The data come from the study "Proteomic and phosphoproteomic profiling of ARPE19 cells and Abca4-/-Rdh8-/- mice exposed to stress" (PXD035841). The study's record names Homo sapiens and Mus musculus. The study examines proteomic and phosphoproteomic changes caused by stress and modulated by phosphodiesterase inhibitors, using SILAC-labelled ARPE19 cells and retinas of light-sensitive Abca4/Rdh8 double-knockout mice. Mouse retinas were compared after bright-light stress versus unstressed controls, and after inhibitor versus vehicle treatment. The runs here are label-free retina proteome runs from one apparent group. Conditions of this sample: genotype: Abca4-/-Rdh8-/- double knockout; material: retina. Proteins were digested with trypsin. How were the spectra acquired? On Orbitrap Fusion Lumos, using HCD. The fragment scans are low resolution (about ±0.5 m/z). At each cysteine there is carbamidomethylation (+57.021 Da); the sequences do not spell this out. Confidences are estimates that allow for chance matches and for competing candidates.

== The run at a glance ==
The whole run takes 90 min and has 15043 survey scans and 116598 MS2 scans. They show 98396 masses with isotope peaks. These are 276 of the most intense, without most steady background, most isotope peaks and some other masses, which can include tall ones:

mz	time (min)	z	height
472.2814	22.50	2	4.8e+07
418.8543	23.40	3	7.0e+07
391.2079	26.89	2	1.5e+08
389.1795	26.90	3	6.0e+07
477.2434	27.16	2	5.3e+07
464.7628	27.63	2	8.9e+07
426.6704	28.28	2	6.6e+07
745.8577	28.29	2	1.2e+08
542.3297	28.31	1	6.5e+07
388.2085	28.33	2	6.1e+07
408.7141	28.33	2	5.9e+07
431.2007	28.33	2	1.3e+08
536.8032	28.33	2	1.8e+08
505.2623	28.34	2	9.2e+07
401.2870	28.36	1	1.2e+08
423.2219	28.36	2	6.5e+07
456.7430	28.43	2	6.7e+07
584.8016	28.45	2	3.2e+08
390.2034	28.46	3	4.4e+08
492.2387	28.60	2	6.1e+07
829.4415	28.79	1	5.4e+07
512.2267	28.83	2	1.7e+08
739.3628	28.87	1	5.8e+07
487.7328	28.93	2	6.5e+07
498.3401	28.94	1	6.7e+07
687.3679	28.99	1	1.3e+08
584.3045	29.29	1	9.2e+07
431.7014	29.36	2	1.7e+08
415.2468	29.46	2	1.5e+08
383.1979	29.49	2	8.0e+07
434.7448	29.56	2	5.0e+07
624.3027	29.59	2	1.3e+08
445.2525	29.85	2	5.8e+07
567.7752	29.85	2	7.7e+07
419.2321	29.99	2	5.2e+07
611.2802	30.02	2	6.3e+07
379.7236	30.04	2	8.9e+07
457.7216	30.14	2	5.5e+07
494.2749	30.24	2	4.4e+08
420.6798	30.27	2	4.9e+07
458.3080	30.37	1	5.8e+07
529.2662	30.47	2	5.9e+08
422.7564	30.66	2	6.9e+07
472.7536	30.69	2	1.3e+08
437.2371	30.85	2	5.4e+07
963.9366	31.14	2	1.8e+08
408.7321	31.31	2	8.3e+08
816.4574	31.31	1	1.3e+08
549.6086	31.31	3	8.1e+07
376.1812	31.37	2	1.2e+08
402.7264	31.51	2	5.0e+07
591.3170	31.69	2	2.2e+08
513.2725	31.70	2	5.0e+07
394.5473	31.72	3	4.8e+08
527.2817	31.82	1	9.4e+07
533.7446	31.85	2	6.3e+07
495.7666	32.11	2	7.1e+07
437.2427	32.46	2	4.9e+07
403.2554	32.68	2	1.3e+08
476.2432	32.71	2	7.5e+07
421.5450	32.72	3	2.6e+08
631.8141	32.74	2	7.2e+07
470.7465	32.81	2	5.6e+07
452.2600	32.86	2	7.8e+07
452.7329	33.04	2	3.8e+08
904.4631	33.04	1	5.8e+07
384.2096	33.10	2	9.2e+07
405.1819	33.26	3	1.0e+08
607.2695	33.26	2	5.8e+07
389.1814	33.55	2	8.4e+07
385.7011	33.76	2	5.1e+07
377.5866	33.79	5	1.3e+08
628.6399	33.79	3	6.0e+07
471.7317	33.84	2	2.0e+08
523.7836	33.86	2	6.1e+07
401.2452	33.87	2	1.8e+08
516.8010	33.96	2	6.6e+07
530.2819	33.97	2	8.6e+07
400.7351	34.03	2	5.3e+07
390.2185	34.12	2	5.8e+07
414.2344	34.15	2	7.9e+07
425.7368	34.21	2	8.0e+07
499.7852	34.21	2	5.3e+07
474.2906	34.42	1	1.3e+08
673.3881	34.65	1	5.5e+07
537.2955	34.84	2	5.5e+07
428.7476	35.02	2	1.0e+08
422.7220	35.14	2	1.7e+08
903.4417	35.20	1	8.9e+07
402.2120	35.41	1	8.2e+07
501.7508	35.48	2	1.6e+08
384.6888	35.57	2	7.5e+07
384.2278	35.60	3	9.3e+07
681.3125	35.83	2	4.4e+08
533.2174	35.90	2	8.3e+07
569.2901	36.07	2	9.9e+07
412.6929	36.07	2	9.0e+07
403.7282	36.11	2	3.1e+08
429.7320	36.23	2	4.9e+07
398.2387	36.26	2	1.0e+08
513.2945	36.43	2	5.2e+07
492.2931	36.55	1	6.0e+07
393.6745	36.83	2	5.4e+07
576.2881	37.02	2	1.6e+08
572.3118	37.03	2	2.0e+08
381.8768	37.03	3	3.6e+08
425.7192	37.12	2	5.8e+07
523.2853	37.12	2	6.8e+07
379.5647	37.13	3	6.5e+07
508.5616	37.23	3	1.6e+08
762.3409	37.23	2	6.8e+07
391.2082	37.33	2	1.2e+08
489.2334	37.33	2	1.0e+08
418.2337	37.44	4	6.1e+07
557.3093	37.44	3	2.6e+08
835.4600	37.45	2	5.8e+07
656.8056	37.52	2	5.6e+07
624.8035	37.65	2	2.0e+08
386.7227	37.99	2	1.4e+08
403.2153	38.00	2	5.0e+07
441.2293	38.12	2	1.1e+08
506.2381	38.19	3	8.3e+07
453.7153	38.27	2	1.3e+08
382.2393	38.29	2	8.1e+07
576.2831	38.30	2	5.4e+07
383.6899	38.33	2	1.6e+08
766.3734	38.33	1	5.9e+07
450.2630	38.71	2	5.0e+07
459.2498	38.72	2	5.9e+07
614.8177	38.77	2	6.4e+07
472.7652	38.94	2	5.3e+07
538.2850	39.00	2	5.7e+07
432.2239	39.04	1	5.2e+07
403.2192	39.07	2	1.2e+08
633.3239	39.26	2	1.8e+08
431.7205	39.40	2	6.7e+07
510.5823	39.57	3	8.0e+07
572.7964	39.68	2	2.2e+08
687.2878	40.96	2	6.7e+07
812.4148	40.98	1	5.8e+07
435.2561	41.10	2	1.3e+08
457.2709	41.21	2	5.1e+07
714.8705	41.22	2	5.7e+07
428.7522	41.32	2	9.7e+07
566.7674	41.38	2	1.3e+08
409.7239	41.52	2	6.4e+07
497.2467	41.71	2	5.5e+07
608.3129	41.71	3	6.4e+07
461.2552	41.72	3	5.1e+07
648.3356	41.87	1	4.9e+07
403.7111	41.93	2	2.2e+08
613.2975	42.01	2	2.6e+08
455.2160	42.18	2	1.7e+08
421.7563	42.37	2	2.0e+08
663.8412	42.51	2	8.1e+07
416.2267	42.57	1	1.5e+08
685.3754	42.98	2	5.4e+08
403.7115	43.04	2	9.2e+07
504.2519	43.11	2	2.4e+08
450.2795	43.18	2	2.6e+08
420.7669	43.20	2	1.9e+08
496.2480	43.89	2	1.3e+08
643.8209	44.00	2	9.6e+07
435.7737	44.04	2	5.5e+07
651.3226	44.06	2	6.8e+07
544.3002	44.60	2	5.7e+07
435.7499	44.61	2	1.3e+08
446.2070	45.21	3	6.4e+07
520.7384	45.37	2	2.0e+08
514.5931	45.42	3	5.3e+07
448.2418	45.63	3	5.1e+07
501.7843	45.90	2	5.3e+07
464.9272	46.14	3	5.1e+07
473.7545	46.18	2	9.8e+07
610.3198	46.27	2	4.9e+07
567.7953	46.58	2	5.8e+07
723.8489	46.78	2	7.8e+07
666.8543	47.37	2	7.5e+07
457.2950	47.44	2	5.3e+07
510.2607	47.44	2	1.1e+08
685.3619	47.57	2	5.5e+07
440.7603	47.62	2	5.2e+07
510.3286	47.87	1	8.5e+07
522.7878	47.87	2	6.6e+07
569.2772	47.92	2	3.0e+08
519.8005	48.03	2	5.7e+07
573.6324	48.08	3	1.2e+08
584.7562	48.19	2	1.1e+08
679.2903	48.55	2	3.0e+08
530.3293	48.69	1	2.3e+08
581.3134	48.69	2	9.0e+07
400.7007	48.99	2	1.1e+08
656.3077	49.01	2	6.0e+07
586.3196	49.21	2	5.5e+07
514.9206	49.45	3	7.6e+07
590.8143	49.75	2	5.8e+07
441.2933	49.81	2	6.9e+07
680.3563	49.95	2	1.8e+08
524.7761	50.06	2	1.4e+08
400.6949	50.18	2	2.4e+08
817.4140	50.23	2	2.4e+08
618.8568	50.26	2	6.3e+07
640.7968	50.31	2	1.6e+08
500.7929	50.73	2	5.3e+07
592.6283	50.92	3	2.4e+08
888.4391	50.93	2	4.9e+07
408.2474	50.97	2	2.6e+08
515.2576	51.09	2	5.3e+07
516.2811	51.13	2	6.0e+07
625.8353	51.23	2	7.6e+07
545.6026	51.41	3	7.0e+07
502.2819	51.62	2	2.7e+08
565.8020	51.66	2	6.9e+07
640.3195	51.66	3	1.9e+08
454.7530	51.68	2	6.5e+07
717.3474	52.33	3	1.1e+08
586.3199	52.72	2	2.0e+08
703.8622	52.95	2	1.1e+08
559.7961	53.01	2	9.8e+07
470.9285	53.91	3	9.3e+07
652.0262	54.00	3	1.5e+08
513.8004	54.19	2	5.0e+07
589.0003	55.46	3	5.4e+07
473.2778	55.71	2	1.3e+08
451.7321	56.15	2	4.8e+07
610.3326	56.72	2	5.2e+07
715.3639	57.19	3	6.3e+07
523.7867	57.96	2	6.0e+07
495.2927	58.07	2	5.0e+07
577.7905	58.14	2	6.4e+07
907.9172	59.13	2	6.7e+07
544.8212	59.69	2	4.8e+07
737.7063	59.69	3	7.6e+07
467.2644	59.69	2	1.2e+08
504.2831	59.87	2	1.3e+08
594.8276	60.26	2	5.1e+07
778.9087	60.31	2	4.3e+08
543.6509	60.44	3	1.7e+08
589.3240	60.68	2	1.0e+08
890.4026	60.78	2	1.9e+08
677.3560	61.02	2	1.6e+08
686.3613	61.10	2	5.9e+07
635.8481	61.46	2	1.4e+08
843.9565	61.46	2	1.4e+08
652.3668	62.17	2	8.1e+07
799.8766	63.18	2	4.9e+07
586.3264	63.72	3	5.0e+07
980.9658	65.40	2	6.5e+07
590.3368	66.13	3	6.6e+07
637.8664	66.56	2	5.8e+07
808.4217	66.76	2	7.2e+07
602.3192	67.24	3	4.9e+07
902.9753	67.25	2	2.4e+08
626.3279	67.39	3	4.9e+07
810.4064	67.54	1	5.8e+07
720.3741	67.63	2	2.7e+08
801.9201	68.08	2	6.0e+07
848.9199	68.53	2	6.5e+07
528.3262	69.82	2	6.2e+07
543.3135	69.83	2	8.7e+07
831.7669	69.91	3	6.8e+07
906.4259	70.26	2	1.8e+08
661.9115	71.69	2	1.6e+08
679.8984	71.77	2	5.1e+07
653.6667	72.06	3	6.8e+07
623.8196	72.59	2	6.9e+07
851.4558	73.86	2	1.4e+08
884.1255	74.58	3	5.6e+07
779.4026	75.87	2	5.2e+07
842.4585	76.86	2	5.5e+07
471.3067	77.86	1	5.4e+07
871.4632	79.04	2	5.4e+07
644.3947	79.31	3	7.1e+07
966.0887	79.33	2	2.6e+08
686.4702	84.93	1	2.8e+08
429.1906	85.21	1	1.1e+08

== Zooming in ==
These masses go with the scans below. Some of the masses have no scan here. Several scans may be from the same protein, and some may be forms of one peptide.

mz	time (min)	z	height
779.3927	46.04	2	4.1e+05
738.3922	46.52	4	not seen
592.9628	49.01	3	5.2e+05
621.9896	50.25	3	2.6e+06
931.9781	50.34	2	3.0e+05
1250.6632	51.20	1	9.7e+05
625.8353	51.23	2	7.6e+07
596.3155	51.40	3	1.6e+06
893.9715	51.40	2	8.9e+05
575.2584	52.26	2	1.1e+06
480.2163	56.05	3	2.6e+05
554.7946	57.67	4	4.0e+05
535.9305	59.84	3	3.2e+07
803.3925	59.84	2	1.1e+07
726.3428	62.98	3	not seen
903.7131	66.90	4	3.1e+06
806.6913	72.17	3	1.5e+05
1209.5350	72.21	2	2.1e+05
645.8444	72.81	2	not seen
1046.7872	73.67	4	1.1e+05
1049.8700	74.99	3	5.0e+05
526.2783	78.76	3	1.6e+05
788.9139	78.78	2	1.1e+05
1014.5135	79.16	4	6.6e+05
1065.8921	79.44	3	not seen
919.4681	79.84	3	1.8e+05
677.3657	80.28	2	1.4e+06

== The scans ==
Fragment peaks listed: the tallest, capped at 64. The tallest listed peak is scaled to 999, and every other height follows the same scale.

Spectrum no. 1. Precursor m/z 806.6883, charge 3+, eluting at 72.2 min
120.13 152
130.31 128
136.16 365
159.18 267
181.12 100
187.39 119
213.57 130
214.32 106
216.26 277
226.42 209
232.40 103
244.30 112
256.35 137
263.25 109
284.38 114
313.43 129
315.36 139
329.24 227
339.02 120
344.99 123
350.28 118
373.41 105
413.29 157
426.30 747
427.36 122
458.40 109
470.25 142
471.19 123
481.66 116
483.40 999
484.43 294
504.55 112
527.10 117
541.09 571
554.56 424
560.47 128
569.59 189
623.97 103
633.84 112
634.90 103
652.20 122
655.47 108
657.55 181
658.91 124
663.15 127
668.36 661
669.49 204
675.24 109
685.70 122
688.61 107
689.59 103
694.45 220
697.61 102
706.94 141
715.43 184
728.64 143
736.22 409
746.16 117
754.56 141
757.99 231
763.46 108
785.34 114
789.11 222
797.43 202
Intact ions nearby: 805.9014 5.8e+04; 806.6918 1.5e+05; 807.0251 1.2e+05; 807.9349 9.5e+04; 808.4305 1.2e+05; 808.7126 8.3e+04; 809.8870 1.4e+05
Candidate sequences:
1) SQSWDAAGWYEGPWENAGPPGR	firm
Source protein: Isoform 2 of C-terminal-binding protein 2 (Ctbp2, P56546-2) (or a close relative)
Peak annotations:
y3	329.24
y4	426.30
y5	483.40
y7	668.36
y8	797.43
y10^2+	541.09
y11^2+	569.59
y12^2+	633.84
y13^2+	715.43
b6	675.24
b8-H2O	785.34
imm. Y	136.16
imm. W	159.18
y4 isotope	427.36
y5 isotope	484.43
y7 isotope	669.49

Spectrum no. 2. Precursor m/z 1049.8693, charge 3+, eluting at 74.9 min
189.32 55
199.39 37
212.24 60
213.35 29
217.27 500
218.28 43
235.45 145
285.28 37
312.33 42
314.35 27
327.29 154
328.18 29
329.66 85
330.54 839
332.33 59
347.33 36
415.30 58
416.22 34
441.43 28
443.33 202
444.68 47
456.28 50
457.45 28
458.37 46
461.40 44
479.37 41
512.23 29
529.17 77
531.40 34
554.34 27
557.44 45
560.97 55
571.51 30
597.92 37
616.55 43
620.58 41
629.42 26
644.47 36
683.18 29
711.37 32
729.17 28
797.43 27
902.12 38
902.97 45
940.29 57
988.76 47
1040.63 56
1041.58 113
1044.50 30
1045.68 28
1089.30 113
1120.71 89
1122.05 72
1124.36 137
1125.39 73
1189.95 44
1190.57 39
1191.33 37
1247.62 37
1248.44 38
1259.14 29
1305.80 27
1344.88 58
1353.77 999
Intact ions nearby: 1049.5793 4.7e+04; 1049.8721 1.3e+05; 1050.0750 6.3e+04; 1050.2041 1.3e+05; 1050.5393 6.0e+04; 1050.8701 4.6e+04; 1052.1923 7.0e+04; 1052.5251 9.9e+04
Candidate sequences:
1) SELLPNDMASLGTTALQ(deam)FHPAGPLQTPSPR	tentative
2) SELLPNDMASLGTTALQFHPAGPLQTPSPR picked at isotope +1	speculative
3) SELLPNDMASLGTTALQFHPAGPLQ(deam)TPSPR	speculative
Source protein: Isoform 2 of C-terminal-binding protein 2 (Ctbp2, P56546-2), if the peptide is right
Peak annotations, assuming the first:
y4	456.28
y5	557.44
y11	1120.71
y21^2+	1089.30
y22^2+	1124.36
y24^2+	1247.62
b2	217.27
b3	330.54
b4	443.33
b3-H2O	312.33
b10-H2O	1040.63
b10-NH3	1041.58

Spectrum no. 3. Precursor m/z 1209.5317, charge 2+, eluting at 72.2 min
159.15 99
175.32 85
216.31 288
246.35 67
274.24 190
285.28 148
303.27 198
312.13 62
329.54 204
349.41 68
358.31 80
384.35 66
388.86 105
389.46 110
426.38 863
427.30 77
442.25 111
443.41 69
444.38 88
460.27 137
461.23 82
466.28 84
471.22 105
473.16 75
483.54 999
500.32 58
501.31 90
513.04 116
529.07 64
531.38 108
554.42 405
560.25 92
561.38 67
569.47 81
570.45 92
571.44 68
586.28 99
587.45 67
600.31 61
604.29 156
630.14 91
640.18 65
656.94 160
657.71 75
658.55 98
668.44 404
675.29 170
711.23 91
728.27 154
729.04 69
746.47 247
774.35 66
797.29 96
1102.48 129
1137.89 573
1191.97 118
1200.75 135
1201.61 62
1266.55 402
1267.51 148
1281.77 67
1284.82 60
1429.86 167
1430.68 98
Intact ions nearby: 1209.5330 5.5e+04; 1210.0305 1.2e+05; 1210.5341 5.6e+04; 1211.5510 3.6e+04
Same neutral mass as scan 1, at another charge and at about the same time. Recurring here: that scan's b6, y3, y4, y5, y7, y8 and y11^2+.
Candidate sequences:
1) SQSWDAAGWYEGPWENAGPPGR	firm
Source protein: Isoform 2 of C-terminal-binding protein 2 (Ctbp2, P56546-2) (or a close relative)
Peak annotations:
y1	175.32
y3	329.54
y4	426.38
y5	483.54
y6	554.42
y7	668.44
y8	797.29
y11	1137.89
y11^2+	569.47
y12	1266.55
y13	1429.86
y20^2+	1102.48
b2	216.31
b3	303.27
b5	604.29
b6	675.29
b7	746.47
b11	1281.77
y5-NH3	466.28
b3-H2O	285.28
b4-H2O	471.22
b5-H2O	586.28
b6-NH3	658.55
b7-H2O	728.27
precursor-H2O^2+	1200.75
imm. W	159.15
y4 isotope	427.30
y12 isotope	1267.51
y13 isotope	1430.68

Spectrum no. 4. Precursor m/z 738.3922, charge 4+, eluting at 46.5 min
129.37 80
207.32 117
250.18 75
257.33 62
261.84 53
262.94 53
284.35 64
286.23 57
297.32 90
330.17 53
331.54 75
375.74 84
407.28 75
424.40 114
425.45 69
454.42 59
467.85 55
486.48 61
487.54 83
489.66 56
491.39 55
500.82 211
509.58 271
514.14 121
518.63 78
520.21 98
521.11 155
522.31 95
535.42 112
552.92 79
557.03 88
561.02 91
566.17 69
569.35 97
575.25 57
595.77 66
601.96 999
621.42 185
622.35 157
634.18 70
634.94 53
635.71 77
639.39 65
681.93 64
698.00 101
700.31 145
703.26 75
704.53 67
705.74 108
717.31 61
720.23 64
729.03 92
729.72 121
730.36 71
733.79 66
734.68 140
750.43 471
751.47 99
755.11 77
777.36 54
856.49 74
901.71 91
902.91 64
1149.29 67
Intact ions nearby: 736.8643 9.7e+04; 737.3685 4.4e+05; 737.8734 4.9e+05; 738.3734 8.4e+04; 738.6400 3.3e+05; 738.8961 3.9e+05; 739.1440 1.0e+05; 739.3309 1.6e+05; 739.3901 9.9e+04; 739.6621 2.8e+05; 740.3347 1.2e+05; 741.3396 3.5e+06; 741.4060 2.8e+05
Candidate sequences:
1) KPGAAPVEPSTLPPVSQSLHTPHSPYQK	good
Source protein: Isoform 2 of C-terminal-binding protein 2 (Ctbp2, P56546-2)
Peak annotations:
y4	535.42
y5	622.35
y7	856.49
y15^3+	569.35
y16^3+	601.96
y20^3+	734.68
b6^2+	261.84
b7	621.42
b8	750.43
b8^2+	375.74
b9^2+	424.40
b10^2+	467.85
b5-H2O	407.28
b8 isotope	751.47

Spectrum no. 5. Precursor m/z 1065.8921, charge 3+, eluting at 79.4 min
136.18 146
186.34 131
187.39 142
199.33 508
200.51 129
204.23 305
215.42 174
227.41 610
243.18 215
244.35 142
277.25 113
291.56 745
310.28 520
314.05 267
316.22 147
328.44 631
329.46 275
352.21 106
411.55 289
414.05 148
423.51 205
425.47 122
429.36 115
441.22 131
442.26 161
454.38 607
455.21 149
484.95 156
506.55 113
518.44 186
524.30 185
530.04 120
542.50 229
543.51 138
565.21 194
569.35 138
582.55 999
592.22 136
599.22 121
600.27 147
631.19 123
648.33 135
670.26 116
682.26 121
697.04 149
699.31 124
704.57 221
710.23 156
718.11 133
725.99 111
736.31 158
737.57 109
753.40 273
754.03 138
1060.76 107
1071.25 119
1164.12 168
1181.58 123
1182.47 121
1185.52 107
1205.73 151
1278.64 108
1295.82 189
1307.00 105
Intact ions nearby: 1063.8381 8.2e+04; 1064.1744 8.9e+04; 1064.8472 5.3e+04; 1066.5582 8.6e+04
Candidate sequences:
1) IITITGTQDQIQNAQYLLQNSVK(carb)QYSGK	good
Source protein: Heterogeneous nuclear ribonucleoprotein K (Hnrnpk, P61979)
Peak annotations:
y2	204.23
y3	291.56
y4	454.38
y5	582.55
y6	753.40
y10	1181.58
y12^2+	704.57
b2	227.41
b3	328.44
b5	542.50
y2-H2O	186.34
b3-H2O	310.28
b4-H2O	423.51
b12-NH3	1295.82
a2	199.33
imm. Y	136.18
y4 isotope	455.21

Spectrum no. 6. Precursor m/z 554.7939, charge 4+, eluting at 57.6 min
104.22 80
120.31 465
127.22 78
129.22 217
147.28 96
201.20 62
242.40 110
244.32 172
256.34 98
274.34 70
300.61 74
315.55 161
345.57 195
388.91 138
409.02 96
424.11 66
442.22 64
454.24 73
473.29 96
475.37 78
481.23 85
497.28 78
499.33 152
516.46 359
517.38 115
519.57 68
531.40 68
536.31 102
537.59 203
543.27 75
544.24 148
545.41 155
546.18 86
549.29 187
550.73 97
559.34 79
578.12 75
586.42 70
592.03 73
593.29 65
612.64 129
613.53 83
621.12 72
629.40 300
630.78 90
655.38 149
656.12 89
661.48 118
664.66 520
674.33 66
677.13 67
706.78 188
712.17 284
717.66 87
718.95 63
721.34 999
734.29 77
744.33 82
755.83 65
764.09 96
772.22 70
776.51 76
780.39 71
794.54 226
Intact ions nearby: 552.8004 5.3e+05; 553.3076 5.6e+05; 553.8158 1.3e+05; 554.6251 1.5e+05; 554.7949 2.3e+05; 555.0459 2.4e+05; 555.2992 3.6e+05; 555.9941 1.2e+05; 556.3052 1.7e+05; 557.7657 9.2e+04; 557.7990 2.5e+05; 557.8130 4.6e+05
Candidate sequences:
1) LKGEMMDLQHGSLFLK(carb)TPK	good
Source protein: L-lactate dehydrogenase A chain (Ldha, P06151)
Peak annotations:
y1	147.28
y2	244.32
y4	516.46
y5	629.40
y5^2+	315.55
y6	776.51
y6^2+	388.91
y12^2+	706.78
y13^2+	764.09
b2	242.40
b5	559.34
b11^2+	621.12
b12^2+	664.66
b13^2+	721.34
b13^3+	481.23
b14^2+	794.54
y1-H2O	129.22
y4-NH3	499.33
b13-H2O^2+	712.17
precursor-H2O^4+	550.73
imm. M	104.22
imm. F	120.31

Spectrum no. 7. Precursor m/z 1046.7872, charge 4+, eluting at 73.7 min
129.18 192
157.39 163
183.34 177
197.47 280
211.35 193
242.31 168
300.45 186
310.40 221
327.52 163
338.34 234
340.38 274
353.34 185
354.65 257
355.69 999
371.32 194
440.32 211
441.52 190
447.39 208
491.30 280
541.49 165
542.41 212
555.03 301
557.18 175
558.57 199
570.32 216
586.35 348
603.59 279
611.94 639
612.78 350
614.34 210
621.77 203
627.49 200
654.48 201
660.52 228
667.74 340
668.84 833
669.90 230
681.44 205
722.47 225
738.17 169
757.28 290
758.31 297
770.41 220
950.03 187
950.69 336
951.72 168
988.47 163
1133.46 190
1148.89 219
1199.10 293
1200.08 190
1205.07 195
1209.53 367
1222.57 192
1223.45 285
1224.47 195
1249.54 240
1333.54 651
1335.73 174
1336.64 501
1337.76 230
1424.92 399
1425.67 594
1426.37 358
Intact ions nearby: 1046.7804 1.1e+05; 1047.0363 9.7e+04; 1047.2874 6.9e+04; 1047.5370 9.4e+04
Candidate sequences:
1) KIIPTLEEGLQLPSPTATSQLPLESDAVECLNYQHYK picked at isotope +1	tentative
2) KIIPTLEEGLQLPSPTATSQLPLESDAVECLN(deam)YQHYK	speculative
3) KIIPTLEEGLQLPSPTATSQ(deam)LPLESDAVECLNYQHYK	speculative
Source protein: Heterogeneous nuclear ribonucleoprotein K (Hnrnpk, P61979), if the peptide is right
Peak annotations, assuming the first:
y2	310.40
y3	447.39
y5	738.17
y12^2+	770.41
y25^2+	1424.92
b2	242.31
b9^2+	491.30
b11	1222.57
b11^2+	611.94
b12	1335.73
b12^2+	668.84
y1-H2O	129.18
y10-NH3	1336.64
b3-NH3	338.34
y10-NH3 isotope	1337.76

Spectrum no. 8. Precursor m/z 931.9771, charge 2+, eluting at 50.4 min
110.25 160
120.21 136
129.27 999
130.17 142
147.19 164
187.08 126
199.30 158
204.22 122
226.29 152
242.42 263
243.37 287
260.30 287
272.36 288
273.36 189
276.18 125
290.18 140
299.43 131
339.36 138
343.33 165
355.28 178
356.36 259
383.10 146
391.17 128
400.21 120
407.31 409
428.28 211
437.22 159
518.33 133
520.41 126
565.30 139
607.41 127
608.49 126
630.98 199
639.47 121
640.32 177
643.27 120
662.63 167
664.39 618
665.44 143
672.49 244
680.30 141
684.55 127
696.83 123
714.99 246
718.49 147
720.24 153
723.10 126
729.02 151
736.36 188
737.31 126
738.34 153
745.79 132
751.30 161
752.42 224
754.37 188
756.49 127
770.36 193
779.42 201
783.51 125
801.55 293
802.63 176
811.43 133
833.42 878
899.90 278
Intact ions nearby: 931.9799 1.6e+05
Candidate sequences:
1) LKGEMM(ox)DLQHGSLFLK	fair
2) LKGEM(ox)MDLQHGSLFLK	speculative
Source protein: L-lactate dehydrogenase A chain (Ldha, P06151)
Peak annotations, assuming the first:
y1	147.19
y2	260.30
y3	407.31
y4	520.41
y5	607.41
y6	664.39
y7	801.55
y12^2+	718.49
y14^2+	811.43
b4	428.28
y1-H2O	129.27
imm. H	110.25
imm. F	120.21
y6 isotope	665.44
y7 isotope	802.63

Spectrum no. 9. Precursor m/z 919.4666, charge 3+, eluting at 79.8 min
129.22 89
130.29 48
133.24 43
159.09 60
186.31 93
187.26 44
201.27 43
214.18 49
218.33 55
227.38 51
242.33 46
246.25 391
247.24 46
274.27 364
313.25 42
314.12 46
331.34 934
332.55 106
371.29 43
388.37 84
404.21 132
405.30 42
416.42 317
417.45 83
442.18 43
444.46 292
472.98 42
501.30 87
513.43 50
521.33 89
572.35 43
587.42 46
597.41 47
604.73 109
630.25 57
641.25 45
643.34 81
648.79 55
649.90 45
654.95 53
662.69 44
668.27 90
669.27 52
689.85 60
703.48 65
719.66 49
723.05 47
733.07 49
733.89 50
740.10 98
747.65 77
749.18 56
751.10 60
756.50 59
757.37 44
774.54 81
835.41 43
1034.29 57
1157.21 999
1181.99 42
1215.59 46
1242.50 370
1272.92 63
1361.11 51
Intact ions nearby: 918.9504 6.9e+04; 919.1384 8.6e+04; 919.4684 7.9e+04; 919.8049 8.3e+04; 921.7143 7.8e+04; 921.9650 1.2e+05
Candidate sequences:
1) CLGIPNTAHFAN(deam)VTQIEDAVSLWAK	speculative
2) CLGIPNTAHFANVTQIEDAVSLWAK picked at isotope +1	speculative
3) CLGIPN(deam)TAHFANVTQIEDAVSLWAK	speculative
4) CLGIPNTAHFANVTQ(deam)IEDAVSLWAK	speculative
Source protein: Splicing factor 3A subunit 3 (Sf3a3, Q9D554)
Peak annotations, assuming the first:
y2	218.33
y3	404.21
y5	604.73
y6	703.48
y7	774.54
y21^2+	1157.21
y23^2+	1242.50
b2	274.27
b3	331.34
b4	444.46
b7	756.50
y1-H2O	129.22
y2-NH3	201.27
y5-NH3	587.42
b3-H2O	313.25
a1	133.24
a2	246.25
a4	416.42
a5	513.43
imm. W	159.09
y3 isotope	405.30

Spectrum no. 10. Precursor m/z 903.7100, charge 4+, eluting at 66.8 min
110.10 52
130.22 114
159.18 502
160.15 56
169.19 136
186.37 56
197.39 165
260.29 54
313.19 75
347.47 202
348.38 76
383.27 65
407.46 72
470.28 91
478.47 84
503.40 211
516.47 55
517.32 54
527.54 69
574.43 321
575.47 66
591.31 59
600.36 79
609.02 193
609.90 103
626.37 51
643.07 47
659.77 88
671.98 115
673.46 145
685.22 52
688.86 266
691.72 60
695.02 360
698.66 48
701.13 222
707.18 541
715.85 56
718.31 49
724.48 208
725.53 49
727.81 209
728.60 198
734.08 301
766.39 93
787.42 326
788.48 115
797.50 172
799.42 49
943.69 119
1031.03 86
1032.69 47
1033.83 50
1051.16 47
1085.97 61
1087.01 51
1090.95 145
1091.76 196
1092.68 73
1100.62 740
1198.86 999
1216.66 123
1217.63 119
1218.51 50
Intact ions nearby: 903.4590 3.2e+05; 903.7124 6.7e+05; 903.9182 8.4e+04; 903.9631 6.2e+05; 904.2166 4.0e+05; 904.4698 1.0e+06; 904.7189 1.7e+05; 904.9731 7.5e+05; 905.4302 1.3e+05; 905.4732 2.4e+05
Candidate sequences:
1) LGVHALSCHGWVLGEHGDSSVPVWSGVNVAGVSLK picked at isotope +1	tentative
Source protein: L-lactate dehydrogenase A chain (Ldha, P06151), if the peptide is right
Peak annotations:
y2	260.29
y3	347.47
y5	503.40
y6	574.43
y7	673.46
y8	787.42
y10	943.69
y12	1216.66
y12^2+	609.02
y14^2+	707.18
b4	407.46
b5	478.47
b6	591.31
b10	1032.69
b13^2+	715.85
b19^3+	671.98
b20^3+	701.13
b21^3+	734.08
b22^3+	766.39
y1-NH3	130.22
b12^2+ or y20-H2O^3+	659.77
y22^3+ or b21-H2O^3+	727.81
y22^2+ or b21-H2O^2+	1090.95
imm. H	110.10
imm. W	159.18
y6 isotope	575.47
y8 isotope	788.48
y12 isotope	1217.63

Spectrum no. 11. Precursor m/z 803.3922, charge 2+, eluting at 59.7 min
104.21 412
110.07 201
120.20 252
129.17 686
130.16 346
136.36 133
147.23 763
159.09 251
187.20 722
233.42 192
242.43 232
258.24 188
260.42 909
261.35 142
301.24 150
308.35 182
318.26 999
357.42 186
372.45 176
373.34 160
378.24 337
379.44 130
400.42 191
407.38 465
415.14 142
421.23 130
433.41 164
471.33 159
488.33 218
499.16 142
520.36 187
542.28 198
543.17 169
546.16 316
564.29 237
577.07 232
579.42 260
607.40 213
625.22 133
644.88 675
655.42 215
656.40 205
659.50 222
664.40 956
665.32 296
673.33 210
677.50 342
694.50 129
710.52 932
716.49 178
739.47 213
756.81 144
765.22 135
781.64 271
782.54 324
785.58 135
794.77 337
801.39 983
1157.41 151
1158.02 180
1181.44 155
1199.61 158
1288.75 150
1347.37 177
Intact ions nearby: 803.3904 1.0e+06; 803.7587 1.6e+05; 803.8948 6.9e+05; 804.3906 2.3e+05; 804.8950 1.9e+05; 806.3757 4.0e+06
Candidate sequences:
1) GEMMDLQHGSLFLK	firm
Source protein: L-lactate dehydrogenase A chain (Ldha, P06151)
Peak annotations:
y1	147.23
y2	260.42
y3	407.38
y4	520.36
y5	607.40
y6	664.40
y7	801.39
y10^2+	579.42
y11	1288.75
y11^2+	644.88
y12^2+	710.52
b2	187.20
b3	318.26
b5	564.29
b6	677.50
b11	1199.61
y1-H2O	129.17
b6-H2O	659.50
a2	159.09
a4	421.23
precursor-H2O^2+	794.77
imm. M	104.21
imm. H	110.07
imm. F	120.20
y6 isotope	665.32

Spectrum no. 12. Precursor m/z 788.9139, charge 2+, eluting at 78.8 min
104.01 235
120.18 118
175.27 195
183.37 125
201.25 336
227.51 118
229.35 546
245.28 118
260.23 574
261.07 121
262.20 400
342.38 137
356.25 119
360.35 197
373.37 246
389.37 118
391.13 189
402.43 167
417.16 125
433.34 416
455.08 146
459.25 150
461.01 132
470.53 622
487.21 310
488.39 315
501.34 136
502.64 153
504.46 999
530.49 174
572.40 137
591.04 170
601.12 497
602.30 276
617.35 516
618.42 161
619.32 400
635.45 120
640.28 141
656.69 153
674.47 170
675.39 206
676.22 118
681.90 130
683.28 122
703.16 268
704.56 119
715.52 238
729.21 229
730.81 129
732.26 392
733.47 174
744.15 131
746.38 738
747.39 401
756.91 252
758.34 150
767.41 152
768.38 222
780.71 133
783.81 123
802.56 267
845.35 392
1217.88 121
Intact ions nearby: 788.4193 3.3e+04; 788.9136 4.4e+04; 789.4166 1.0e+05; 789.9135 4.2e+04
Candidate sequences:
1) EVMQMLVELAK(carb)SR	good
Source protein: Glucose-6-phosphate isomerase (Gpi, P06745)
Peak annotations:
y1	175.27
y2	262.20
y3	433.34
y4	504.46
y5	617.35
y6	746.38
y7	845.35
y10	1217.88
b2	229.35
b3	360.35
b4	488.39
b5	619.32
b6	732.26
b3-H2O	342.38
a2	201.25
imm. M	104.01
y5 isotope	618.42
y6 isotope	747.39

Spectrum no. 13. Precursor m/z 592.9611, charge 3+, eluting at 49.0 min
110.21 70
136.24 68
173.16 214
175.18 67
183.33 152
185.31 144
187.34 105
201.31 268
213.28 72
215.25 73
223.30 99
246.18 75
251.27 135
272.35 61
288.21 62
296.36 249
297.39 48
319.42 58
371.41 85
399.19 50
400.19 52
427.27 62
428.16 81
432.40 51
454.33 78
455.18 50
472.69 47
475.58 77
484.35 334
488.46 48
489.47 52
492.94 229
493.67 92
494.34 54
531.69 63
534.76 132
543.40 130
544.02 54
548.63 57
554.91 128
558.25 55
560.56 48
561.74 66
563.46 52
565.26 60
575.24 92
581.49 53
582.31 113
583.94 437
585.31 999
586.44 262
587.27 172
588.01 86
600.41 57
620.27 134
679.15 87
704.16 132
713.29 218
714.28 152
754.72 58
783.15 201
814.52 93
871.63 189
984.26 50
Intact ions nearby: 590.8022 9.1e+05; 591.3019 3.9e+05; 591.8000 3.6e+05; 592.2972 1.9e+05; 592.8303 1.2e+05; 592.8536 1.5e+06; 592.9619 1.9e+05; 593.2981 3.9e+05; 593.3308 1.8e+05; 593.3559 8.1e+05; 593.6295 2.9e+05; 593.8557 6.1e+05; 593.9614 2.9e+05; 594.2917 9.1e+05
Candidate sequences:
1) DPGTSRPVPSYGMLGSR	firm
Source protein: Isoform 2 of C-terminal-binding protein 2 (Ctbp2, P56546-2) (or a close relative)
Peak annotations:
y1	175.18
y4	432.40
y5	563.46
y6	620.27
y9^2+	484.35
y11^2+	582.31
y13^2+	704.16
y16^3+	554.91
b2	213.28
b9^2+	454.33
y15^2+ or y7	783.15

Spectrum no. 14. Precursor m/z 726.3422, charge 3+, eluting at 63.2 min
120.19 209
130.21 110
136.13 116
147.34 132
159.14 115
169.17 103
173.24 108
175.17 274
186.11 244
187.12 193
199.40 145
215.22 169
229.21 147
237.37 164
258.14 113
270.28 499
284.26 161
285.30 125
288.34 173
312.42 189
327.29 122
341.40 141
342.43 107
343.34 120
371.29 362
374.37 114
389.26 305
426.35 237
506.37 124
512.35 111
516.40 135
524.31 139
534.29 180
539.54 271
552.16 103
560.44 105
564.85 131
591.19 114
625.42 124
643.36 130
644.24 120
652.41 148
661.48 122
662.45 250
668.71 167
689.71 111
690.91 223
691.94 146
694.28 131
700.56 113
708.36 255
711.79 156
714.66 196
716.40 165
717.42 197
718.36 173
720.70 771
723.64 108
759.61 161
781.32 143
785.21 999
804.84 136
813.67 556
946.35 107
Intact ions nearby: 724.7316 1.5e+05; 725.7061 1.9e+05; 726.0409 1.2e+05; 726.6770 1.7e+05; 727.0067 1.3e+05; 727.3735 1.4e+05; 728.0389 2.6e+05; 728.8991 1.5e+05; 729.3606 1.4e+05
Candidate sequences:
1) SSLTYGPGEGTWCELLNHR	firm
Source protein: Isoform 2 of C-terminal-binding protein 2 (Ctbp2, P56546-2) (or a close relative)
Peak annotations:
y2	312.42
y3	426.35
y4	539.54
y5	652.41
y10^2+	643.36
y13^2+	785.21
y14^2+	813.67
b3	288.34
b4	389.26
b4-H2O	371.29
b5-H2O	534.29
y1 or b2	175.17
b3-H2O or y4^2+	270.28
precursor-H2O^3+	720.70
imm. Y	136.13
imm. W	159.14

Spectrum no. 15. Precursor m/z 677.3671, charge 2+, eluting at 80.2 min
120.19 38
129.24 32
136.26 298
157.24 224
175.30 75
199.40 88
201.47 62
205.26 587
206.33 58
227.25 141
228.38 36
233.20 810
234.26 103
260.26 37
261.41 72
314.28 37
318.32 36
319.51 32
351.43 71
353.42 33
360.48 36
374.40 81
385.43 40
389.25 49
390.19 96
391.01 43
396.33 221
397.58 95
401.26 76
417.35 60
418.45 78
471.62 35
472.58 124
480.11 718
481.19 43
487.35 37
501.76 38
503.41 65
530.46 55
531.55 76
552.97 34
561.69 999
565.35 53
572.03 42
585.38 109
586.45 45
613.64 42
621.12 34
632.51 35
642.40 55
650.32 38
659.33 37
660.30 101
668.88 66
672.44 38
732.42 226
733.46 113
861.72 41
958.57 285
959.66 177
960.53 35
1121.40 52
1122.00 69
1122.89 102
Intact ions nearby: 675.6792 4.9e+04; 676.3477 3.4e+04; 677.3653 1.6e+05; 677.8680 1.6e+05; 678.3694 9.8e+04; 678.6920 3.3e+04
Candidate sequences:
1) TMYPEFLALLR	firm
Source protein: Isoform 2 of C-terminal-binding protein 2 (Ctbp2, P56546-2)
Peak annotations:
y1	175.30
y3	401.26
y4	472.58
y5	585.38
y6	732.42
y7	861.72
y8	958.57
y8^2+	480.11
y9^2+	561.69
b2	233.20
b3	396.33
y1-H2O	157.24
a2	205.26
imm. F	120.19
imm. Y	136.26
y5 isotope	586.45
y6 isotope	733.46
y8 isotope	959.66

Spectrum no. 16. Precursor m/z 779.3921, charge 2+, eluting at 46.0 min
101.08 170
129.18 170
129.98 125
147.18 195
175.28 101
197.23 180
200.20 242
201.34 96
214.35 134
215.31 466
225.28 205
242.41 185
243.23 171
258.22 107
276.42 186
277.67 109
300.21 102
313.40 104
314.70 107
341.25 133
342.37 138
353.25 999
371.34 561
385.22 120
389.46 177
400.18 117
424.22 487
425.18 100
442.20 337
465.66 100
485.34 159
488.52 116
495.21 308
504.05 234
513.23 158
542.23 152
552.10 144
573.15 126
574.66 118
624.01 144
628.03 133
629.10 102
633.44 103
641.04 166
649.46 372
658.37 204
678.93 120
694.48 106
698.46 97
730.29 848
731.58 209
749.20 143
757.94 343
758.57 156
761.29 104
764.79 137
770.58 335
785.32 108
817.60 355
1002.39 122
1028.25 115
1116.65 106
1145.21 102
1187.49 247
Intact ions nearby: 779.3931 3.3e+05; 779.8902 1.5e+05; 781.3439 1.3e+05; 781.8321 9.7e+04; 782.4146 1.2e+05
Candidate sequences:
1) ELQAAGK(carb)SPEDLEK	good
Source protein: Glucose-6-phosphate isomerase (Gpi, P06745)
Peak annotations:
y1	147.18
y2	276.42
y3	389.46
y5	633.44
y6	730.29
y7	817.60
y10	1116.65
y11	1187.49
y12^2+	658.37
b3	371.34
b4	442.20
b5	513.23
y1-H2O	129.18
y2-H2O	258.22
b2-H2O	225.28
b3-H2O	353.25
b4-H2O	424.22
a2	215.31
a5	485.34
a6	542.23
y8^2+ or b5-H2O	495.21
precursor-H2O^2+	770.58

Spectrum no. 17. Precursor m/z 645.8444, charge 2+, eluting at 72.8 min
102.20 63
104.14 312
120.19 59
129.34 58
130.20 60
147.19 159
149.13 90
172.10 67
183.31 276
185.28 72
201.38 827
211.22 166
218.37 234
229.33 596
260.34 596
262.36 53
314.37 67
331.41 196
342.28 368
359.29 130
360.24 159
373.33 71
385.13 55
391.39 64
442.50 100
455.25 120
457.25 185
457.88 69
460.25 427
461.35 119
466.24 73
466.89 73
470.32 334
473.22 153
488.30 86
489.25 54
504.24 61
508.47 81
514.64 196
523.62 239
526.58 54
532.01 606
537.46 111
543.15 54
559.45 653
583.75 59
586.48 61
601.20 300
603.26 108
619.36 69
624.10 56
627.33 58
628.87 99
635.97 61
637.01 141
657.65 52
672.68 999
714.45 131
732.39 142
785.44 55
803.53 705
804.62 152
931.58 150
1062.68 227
Relative to scan 12, the neutral mass is about 286.14 Da lighter. The peaks in common include that scan's b2, b3, b4, b5 and b6. Moved by the same mass: that scan's y3 to 147.19 (y1 here), y4 to 218.37 (y2 here), y5 to 331.41 (y3 here), y6 to 460.25 (y4 here), y7 to 559.45 (y5 here).
Candidate sequences:
1) EVMQMLVELAK	firm
Source protein: Glucose-6-phosphate isomerase (Gpi, P06745)
Peak annotations:
y1	147.19
y2	218.37
y3	331.41
y4	460.25
y5	559.45
y6	672.68
y7	803.53
y8	931.58
y9	1062.68
y9^2+	532.01
b2	229.33
b3	360.24
b4	488.30
b5	619.36
b6	732.39
y1-H2O	129.34
y1-NH3	130.20
y3-NH3	314.37
b2-H2O	211.22
b3-H2O	342.28
b4-H2O	470.32
b6-H2O	714.45
a1	102.20
a2	201.38
precursor-H2O^2+	637.01
imm. M	104.14
y4 isotope	461.35
y7 isotope	804.62

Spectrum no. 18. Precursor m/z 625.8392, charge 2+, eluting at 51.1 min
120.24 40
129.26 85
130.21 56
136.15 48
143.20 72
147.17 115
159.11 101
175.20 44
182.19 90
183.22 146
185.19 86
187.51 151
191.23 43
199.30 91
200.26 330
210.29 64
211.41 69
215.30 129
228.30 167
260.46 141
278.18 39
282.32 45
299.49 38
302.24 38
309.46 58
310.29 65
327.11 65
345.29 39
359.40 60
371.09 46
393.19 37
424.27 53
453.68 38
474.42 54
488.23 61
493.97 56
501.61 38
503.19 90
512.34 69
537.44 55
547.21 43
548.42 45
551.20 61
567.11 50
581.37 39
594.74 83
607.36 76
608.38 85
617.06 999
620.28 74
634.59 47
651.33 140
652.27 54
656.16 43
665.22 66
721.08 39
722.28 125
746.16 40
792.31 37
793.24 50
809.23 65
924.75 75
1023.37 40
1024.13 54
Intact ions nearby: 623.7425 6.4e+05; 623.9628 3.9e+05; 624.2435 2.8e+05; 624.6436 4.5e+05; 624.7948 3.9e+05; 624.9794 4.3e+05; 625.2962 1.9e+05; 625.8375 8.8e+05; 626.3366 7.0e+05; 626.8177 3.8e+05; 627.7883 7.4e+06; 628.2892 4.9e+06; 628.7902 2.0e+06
Candidate sequences:
1) QVVDSAYEVIK	firm
Source protein: L-lactate dehydrogenase A chain (Ldha, P06151)
Peak annotations:
y1	147.17
y2	260.46
y3	359.40
y5	651.33
y6	722.28
b2	228.30
y1-H2O	129.26
b2-H2O	210.29
b3-NH3	310.29
b4-H2O	424.27
a2	200.26
precursor-H2O^2+	617.06
imm. Y	136.15
y5 isotope	652.27

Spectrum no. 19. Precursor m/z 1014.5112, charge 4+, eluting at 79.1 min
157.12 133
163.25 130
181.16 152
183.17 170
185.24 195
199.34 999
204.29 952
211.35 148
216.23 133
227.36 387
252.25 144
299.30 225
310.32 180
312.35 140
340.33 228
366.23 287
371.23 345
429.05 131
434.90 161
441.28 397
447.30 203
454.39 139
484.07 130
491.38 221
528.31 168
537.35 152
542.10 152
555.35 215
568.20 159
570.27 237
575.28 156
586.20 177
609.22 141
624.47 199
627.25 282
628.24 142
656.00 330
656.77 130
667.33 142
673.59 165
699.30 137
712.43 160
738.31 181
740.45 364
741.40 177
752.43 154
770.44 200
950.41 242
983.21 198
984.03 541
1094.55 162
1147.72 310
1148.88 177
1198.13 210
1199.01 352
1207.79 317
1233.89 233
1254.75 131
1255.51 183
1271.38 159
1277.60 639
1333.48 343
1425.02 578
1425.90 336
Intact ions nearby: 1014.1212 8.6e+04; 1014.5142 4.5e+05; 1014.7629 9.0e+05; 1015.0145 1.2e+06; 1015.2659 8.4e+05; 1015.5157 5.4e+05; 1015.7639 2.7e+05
Candidate sequences:
1) IIPTLEEGLQLPSPTATSQLPLESDAVECLNYQHYK	good
Source protein: Heterogeneous nuclear ribonucleoprotein K (Hnrnpk, P61979)
Peak annotations:
y2	310.32
y3	447.30
y4	575.28
y5	738.31
y9	1254.75
y12^2+	770.44
y19^2+	1147.72
y20^2+	1198.13
y21^2+	1233.89
y25^3+	950.41
b2	227.36
b11	1207.79
a2	199.34
b21^2+ or b10	1094.55
y25^2+ or y11	1425.02

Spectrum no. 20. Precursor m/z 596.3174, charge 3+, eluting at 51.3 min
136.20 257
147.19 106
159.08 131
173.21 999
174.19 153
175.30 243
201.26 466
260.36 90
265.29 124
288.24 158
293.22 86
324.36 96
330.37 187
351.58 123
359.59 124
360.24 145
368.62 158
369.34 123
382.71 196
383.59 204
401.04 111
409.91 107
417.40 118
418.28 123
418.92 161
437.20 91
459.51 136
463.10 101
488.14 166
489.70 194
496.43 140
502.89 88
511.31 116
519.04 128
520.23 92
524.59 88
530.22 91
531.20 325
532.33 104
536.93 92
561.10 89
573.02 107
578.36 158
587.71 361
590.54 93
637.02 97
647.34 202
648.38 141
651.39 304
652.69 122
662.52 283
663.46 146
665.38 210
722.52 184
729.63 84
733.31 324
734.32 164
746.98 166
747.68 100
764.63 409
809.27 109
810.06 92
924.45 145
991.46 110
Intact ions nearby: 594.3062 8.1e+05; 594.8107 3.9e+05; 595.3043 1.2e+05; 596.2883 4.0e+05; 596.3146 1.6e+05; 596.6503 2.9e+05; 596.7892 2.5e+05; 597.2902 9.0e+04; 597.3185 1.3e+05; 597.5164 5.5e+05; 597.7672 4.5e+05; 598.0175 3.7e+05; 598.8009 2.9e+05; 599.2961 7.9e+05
Compared with scan 18, the neutral mass is about 536.27 Da heavier. The peaks in common include scan 18's y1, y2, y5 and y6.
Candidate sequences:
1) (carb)-EVHKQVVDSAYEVIK	fair
2) EVHK(carb)QVVDSAYEVIK	speculative
Source protein: L-lactate dehydrogenase A chain (Ldha, P06151)
Peak annotations, assuming the first:
y1	147.19
y2	260.36
y5	651.39
y6	722.52
y8	924.45
y8^2+	463.10
b1	173.21
b5	665.38
b5-H2O	647.34
b13^2+ or b6	764.63
precursor-H2O^3+	590.54
imm. Y	136.20

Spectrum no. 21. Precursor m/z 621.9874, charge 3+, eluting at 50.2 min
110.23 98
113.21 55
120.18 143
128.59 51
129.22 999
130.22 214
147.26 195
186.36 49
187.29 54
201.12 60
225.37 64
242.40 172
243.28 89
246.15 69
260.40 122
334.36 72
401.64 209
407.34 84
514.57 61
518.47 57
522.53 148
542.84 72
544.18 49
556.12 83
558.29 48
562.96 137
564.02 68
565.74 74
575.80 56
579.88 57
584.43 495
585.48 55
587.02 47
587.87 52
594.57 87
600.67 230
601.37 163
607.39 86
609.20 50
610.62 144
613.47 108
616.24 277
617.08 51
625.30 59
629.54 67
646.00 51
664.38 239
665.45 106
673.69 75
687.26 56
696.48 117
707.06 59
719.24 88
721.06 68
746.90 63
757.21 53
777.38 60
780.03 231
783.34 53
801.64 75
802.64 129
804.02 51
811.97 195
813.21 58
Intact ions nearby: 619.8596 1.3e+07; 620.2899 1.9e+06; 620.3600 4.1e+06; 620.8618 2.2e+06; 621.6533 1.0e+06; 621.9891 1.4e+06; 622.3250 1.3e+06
Relative to scan 11, the neutral mass is about 258.17 Da heavier. The peaks in common include scan 11's y1, y2, y3, y5 and y7.
Candidate sequences:
1) LKGEM(ox)MDLQ(deam)HGSLFLK	tentative
2) LKGEMM(ox)DLQ(deam)HGSLFLK	speculative
Source protein: L-lactate dehydrogenase A chain (Ldha, P06151)
Peak annotations, assuming the first:
y1	147.26
y2	260.40
y3	407.34
y5	607.39
y7	801.64
y9^2+	522.53
y12^2+	719.24
y14^2+	811.97
y15^3+	584.43
b2	242.40
b11^2+	629.54
y1-H2O	129.22
b2-NH3	225.37
precursor-H2O^3+	616.24
imm. H	110.23
imm. F	120.18

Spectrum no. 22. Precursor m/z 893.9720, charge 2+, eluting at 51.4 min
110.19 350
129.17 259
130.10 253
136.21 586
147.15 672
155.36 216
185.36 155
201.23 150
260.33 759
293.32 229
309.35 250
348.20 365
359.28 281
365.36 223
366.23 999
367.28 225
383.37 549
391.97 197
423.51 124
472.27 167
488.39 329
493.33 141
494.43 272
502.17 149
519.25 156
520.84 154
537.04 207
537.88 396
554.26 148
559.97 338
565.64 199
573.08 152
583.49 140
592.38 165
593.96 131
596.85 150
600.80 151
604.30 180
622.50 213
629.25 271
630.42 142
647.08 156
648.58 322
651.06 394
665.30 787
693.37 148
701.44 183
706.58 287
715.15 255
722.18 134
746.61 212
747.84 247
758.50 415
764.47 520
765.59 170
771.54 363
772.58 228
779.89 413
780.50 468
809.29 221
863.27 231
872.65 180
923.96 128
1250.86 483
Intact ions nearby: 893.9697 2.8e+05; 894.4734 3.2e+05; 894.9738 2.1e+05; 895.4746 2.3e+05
Against scan 18, this peptide measures about 536.27 Da heavier. Recurring here: scan 18's y1, y2 and y3. Moved by the same mass: that scan's b2 to 764.47 (b6 here).
Candidate sequences:
1) EVHK(carb)QVVDSAYEVIK	good
Source protein: L-lactate dehydrogenase A chain (Ldha, P06151)
Peak annotations:
y1	147.15
y2	260.33
y3	359.28
y4	488.39
y11	1250.86
y13^2+	779.89
b3	366.23
b5	665.30
b6	764.47
y1-H2O	129.17
b3-H2O	348.20
b4-H2O	519.25
a2	201.23
imm. H	110.19
imm. Y	136.21
b3 isotope	367.28
b6 isotope	765.59

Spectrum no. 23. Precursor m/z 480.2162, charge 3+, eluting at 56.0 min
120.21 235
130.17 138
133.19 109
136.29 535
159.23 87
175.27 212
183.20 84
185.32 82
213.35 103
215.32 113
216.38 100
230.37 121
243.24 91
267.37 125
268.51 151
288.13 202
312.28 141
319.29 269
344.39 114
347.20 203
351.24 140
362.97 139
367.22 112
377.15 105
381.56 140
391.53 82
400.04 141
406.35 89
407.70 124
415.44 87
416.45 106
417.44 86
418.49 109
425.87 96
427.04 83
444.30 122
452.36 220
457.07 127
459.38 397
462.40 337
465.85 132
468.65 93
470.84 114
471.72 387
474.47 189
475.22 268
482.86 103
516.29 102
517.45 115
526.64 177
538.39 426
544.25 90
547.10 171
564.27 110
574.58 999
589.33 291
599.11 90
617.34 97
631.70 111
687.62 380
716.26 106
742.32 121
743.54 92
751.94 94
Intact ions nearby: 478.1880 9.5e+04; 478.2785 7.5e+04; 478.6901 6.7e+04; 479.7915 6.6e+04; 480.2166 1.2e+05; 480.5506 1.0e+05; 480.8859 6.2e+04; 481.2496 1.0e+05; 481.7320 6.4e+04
Candidate sequences:
1) EEEPDSDYSVIR	good
Source protein: CMRF35-like molecule 8 (CD300A, Q9UGN4, Homo sapiens)
Peak annotations:
y1	175.27
y2	288.13
y6^2+	377.15
b6^2+	344.39
y9^2+ or b9^2+	526.64
imm. Y	136.29

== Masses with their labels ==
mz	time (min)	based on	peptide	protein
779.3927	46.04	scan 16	ELQAAGK(carb)SPEDLEK	Gpi
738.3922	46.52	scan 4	KPGAAPVEPSTLPPVSQSLHTPHSPYQK	Ctbp2
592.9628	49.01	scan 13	DPGTSRPVPSYGMLGSR	Ctbp2 (or a close relative)
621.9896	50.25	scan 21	LKGEM(ox)MDLQ(deam)HGSLFLK (site uncertain)	Ldha
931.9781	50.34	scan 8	LKGEMM(ox)DLQHGSLFLK (site uncertain)	Ldha
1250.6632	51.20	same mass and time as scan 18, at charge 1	QVVDSAYEVIK	Ldha
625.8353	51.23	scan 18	QVVDSAYEVIK	Ldha
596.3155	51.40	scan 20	(carb)-EVHKQVVDSAYEVIK (site uncertain)	Ldha
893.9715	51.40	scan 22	EVHK(carb)QVVDSAYEVIK	Ldha
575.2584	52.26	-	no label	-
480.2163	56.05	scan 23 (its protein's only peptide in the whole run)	EEEPDSDYSVIR	CD300A (rests on one peptide)
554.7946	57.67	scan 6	LKGEMMDLQHGSLFLK(carb)TPK	Ldha
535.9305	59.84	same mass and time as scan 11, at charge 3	GEMMDLQHGSLFLK	Ldha
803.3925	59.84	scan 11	GEMMDLQHGSLFLK	Ldha
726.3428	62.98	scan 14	SSLTYGPGEGTWCELLNHR	Ctbp2 (or a close relative)
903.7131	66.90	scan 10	LGVHALSCHGWVLGEHGDSSVPVWSGVNVAGVSLK picked at isotope +1 (only a guess)	Ldha, if the peptide is right
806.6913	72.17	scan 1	SQSWDAAGWYEGPWENAGPPGR	Ctbp2 (or a close relative)
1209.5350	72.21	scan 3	SQSWDAAGWYEGPWENAGPPGR	Ctbp2 (or a close relative)
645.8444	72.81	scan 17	EVMQMLVELAK	Gpi
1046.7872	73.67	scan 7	KIIPTLEEGLQLPSPTATSQLPLESDAVECLNYQHYK picked at isotope +1 (uncertain)	Hnrnpk, if the peptide is right
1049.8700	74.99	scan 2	SELLPNDMASLGTTALQ(deam)FHPAGPLQTPSPR (uncertain)	Ctbp2, if the peptide is right
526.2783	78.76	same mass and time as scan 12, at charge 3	EVMQMLVELAK(carb)SR	Gpi
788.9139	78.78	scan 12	EVMQMLVELAK(carb)SR	Gpi
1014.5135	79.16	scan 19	IIPTLEEGLQLPSPTATSQLPLESDAVECLNYQHYK	Hnrnpk
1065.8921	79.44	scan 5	IITITGTQDQIQNAQYLLQNSVK(carb)QYSGK	Hnrnpk
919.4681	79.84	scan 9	CLGIPNTAHFAN(deam)VTQIEDAVSLWAK (modification uncertain)	Sf3a3
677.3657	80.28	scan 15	TMYPEFLALLR	Ctbp2

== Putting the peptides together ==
- Scans 1, 3, 4, 13, 14 and 15: 5 peptides of Isoform 2 of C-terminal-binding protein 2 (Ctbp2, P56546-2). These scans cover residues 13-34, 36-54, 121-137, 282-292 and 516-543 of its 988 residues. 3 of the peptides could also come from a close relative. Scan 2 may belong here too.
- Scans 5 and 19: 2 peptides of Heterogeneous nuclear ribonucleoprotein K (Hnrnpk, P61979). These scans cover residues 104-139 and 434-461 of its 463 residues. Scan 7 may belong here too.
- Scans 6, 8, 11, 18, 20, 21 and 22: 5 peptides of L-lactate dehydrogenase A chain (Ldha, P06151). These scans cover residues 58-76 and 229-243 of its 332 residues. Scan 10 may belong here too.
- Scans 12, 16 and 17: 3 peptides of Glucose-6-phosphate isomerase (Gpi, P06745). These scans cover residues 63-75 and 448-461 of its 558 residues.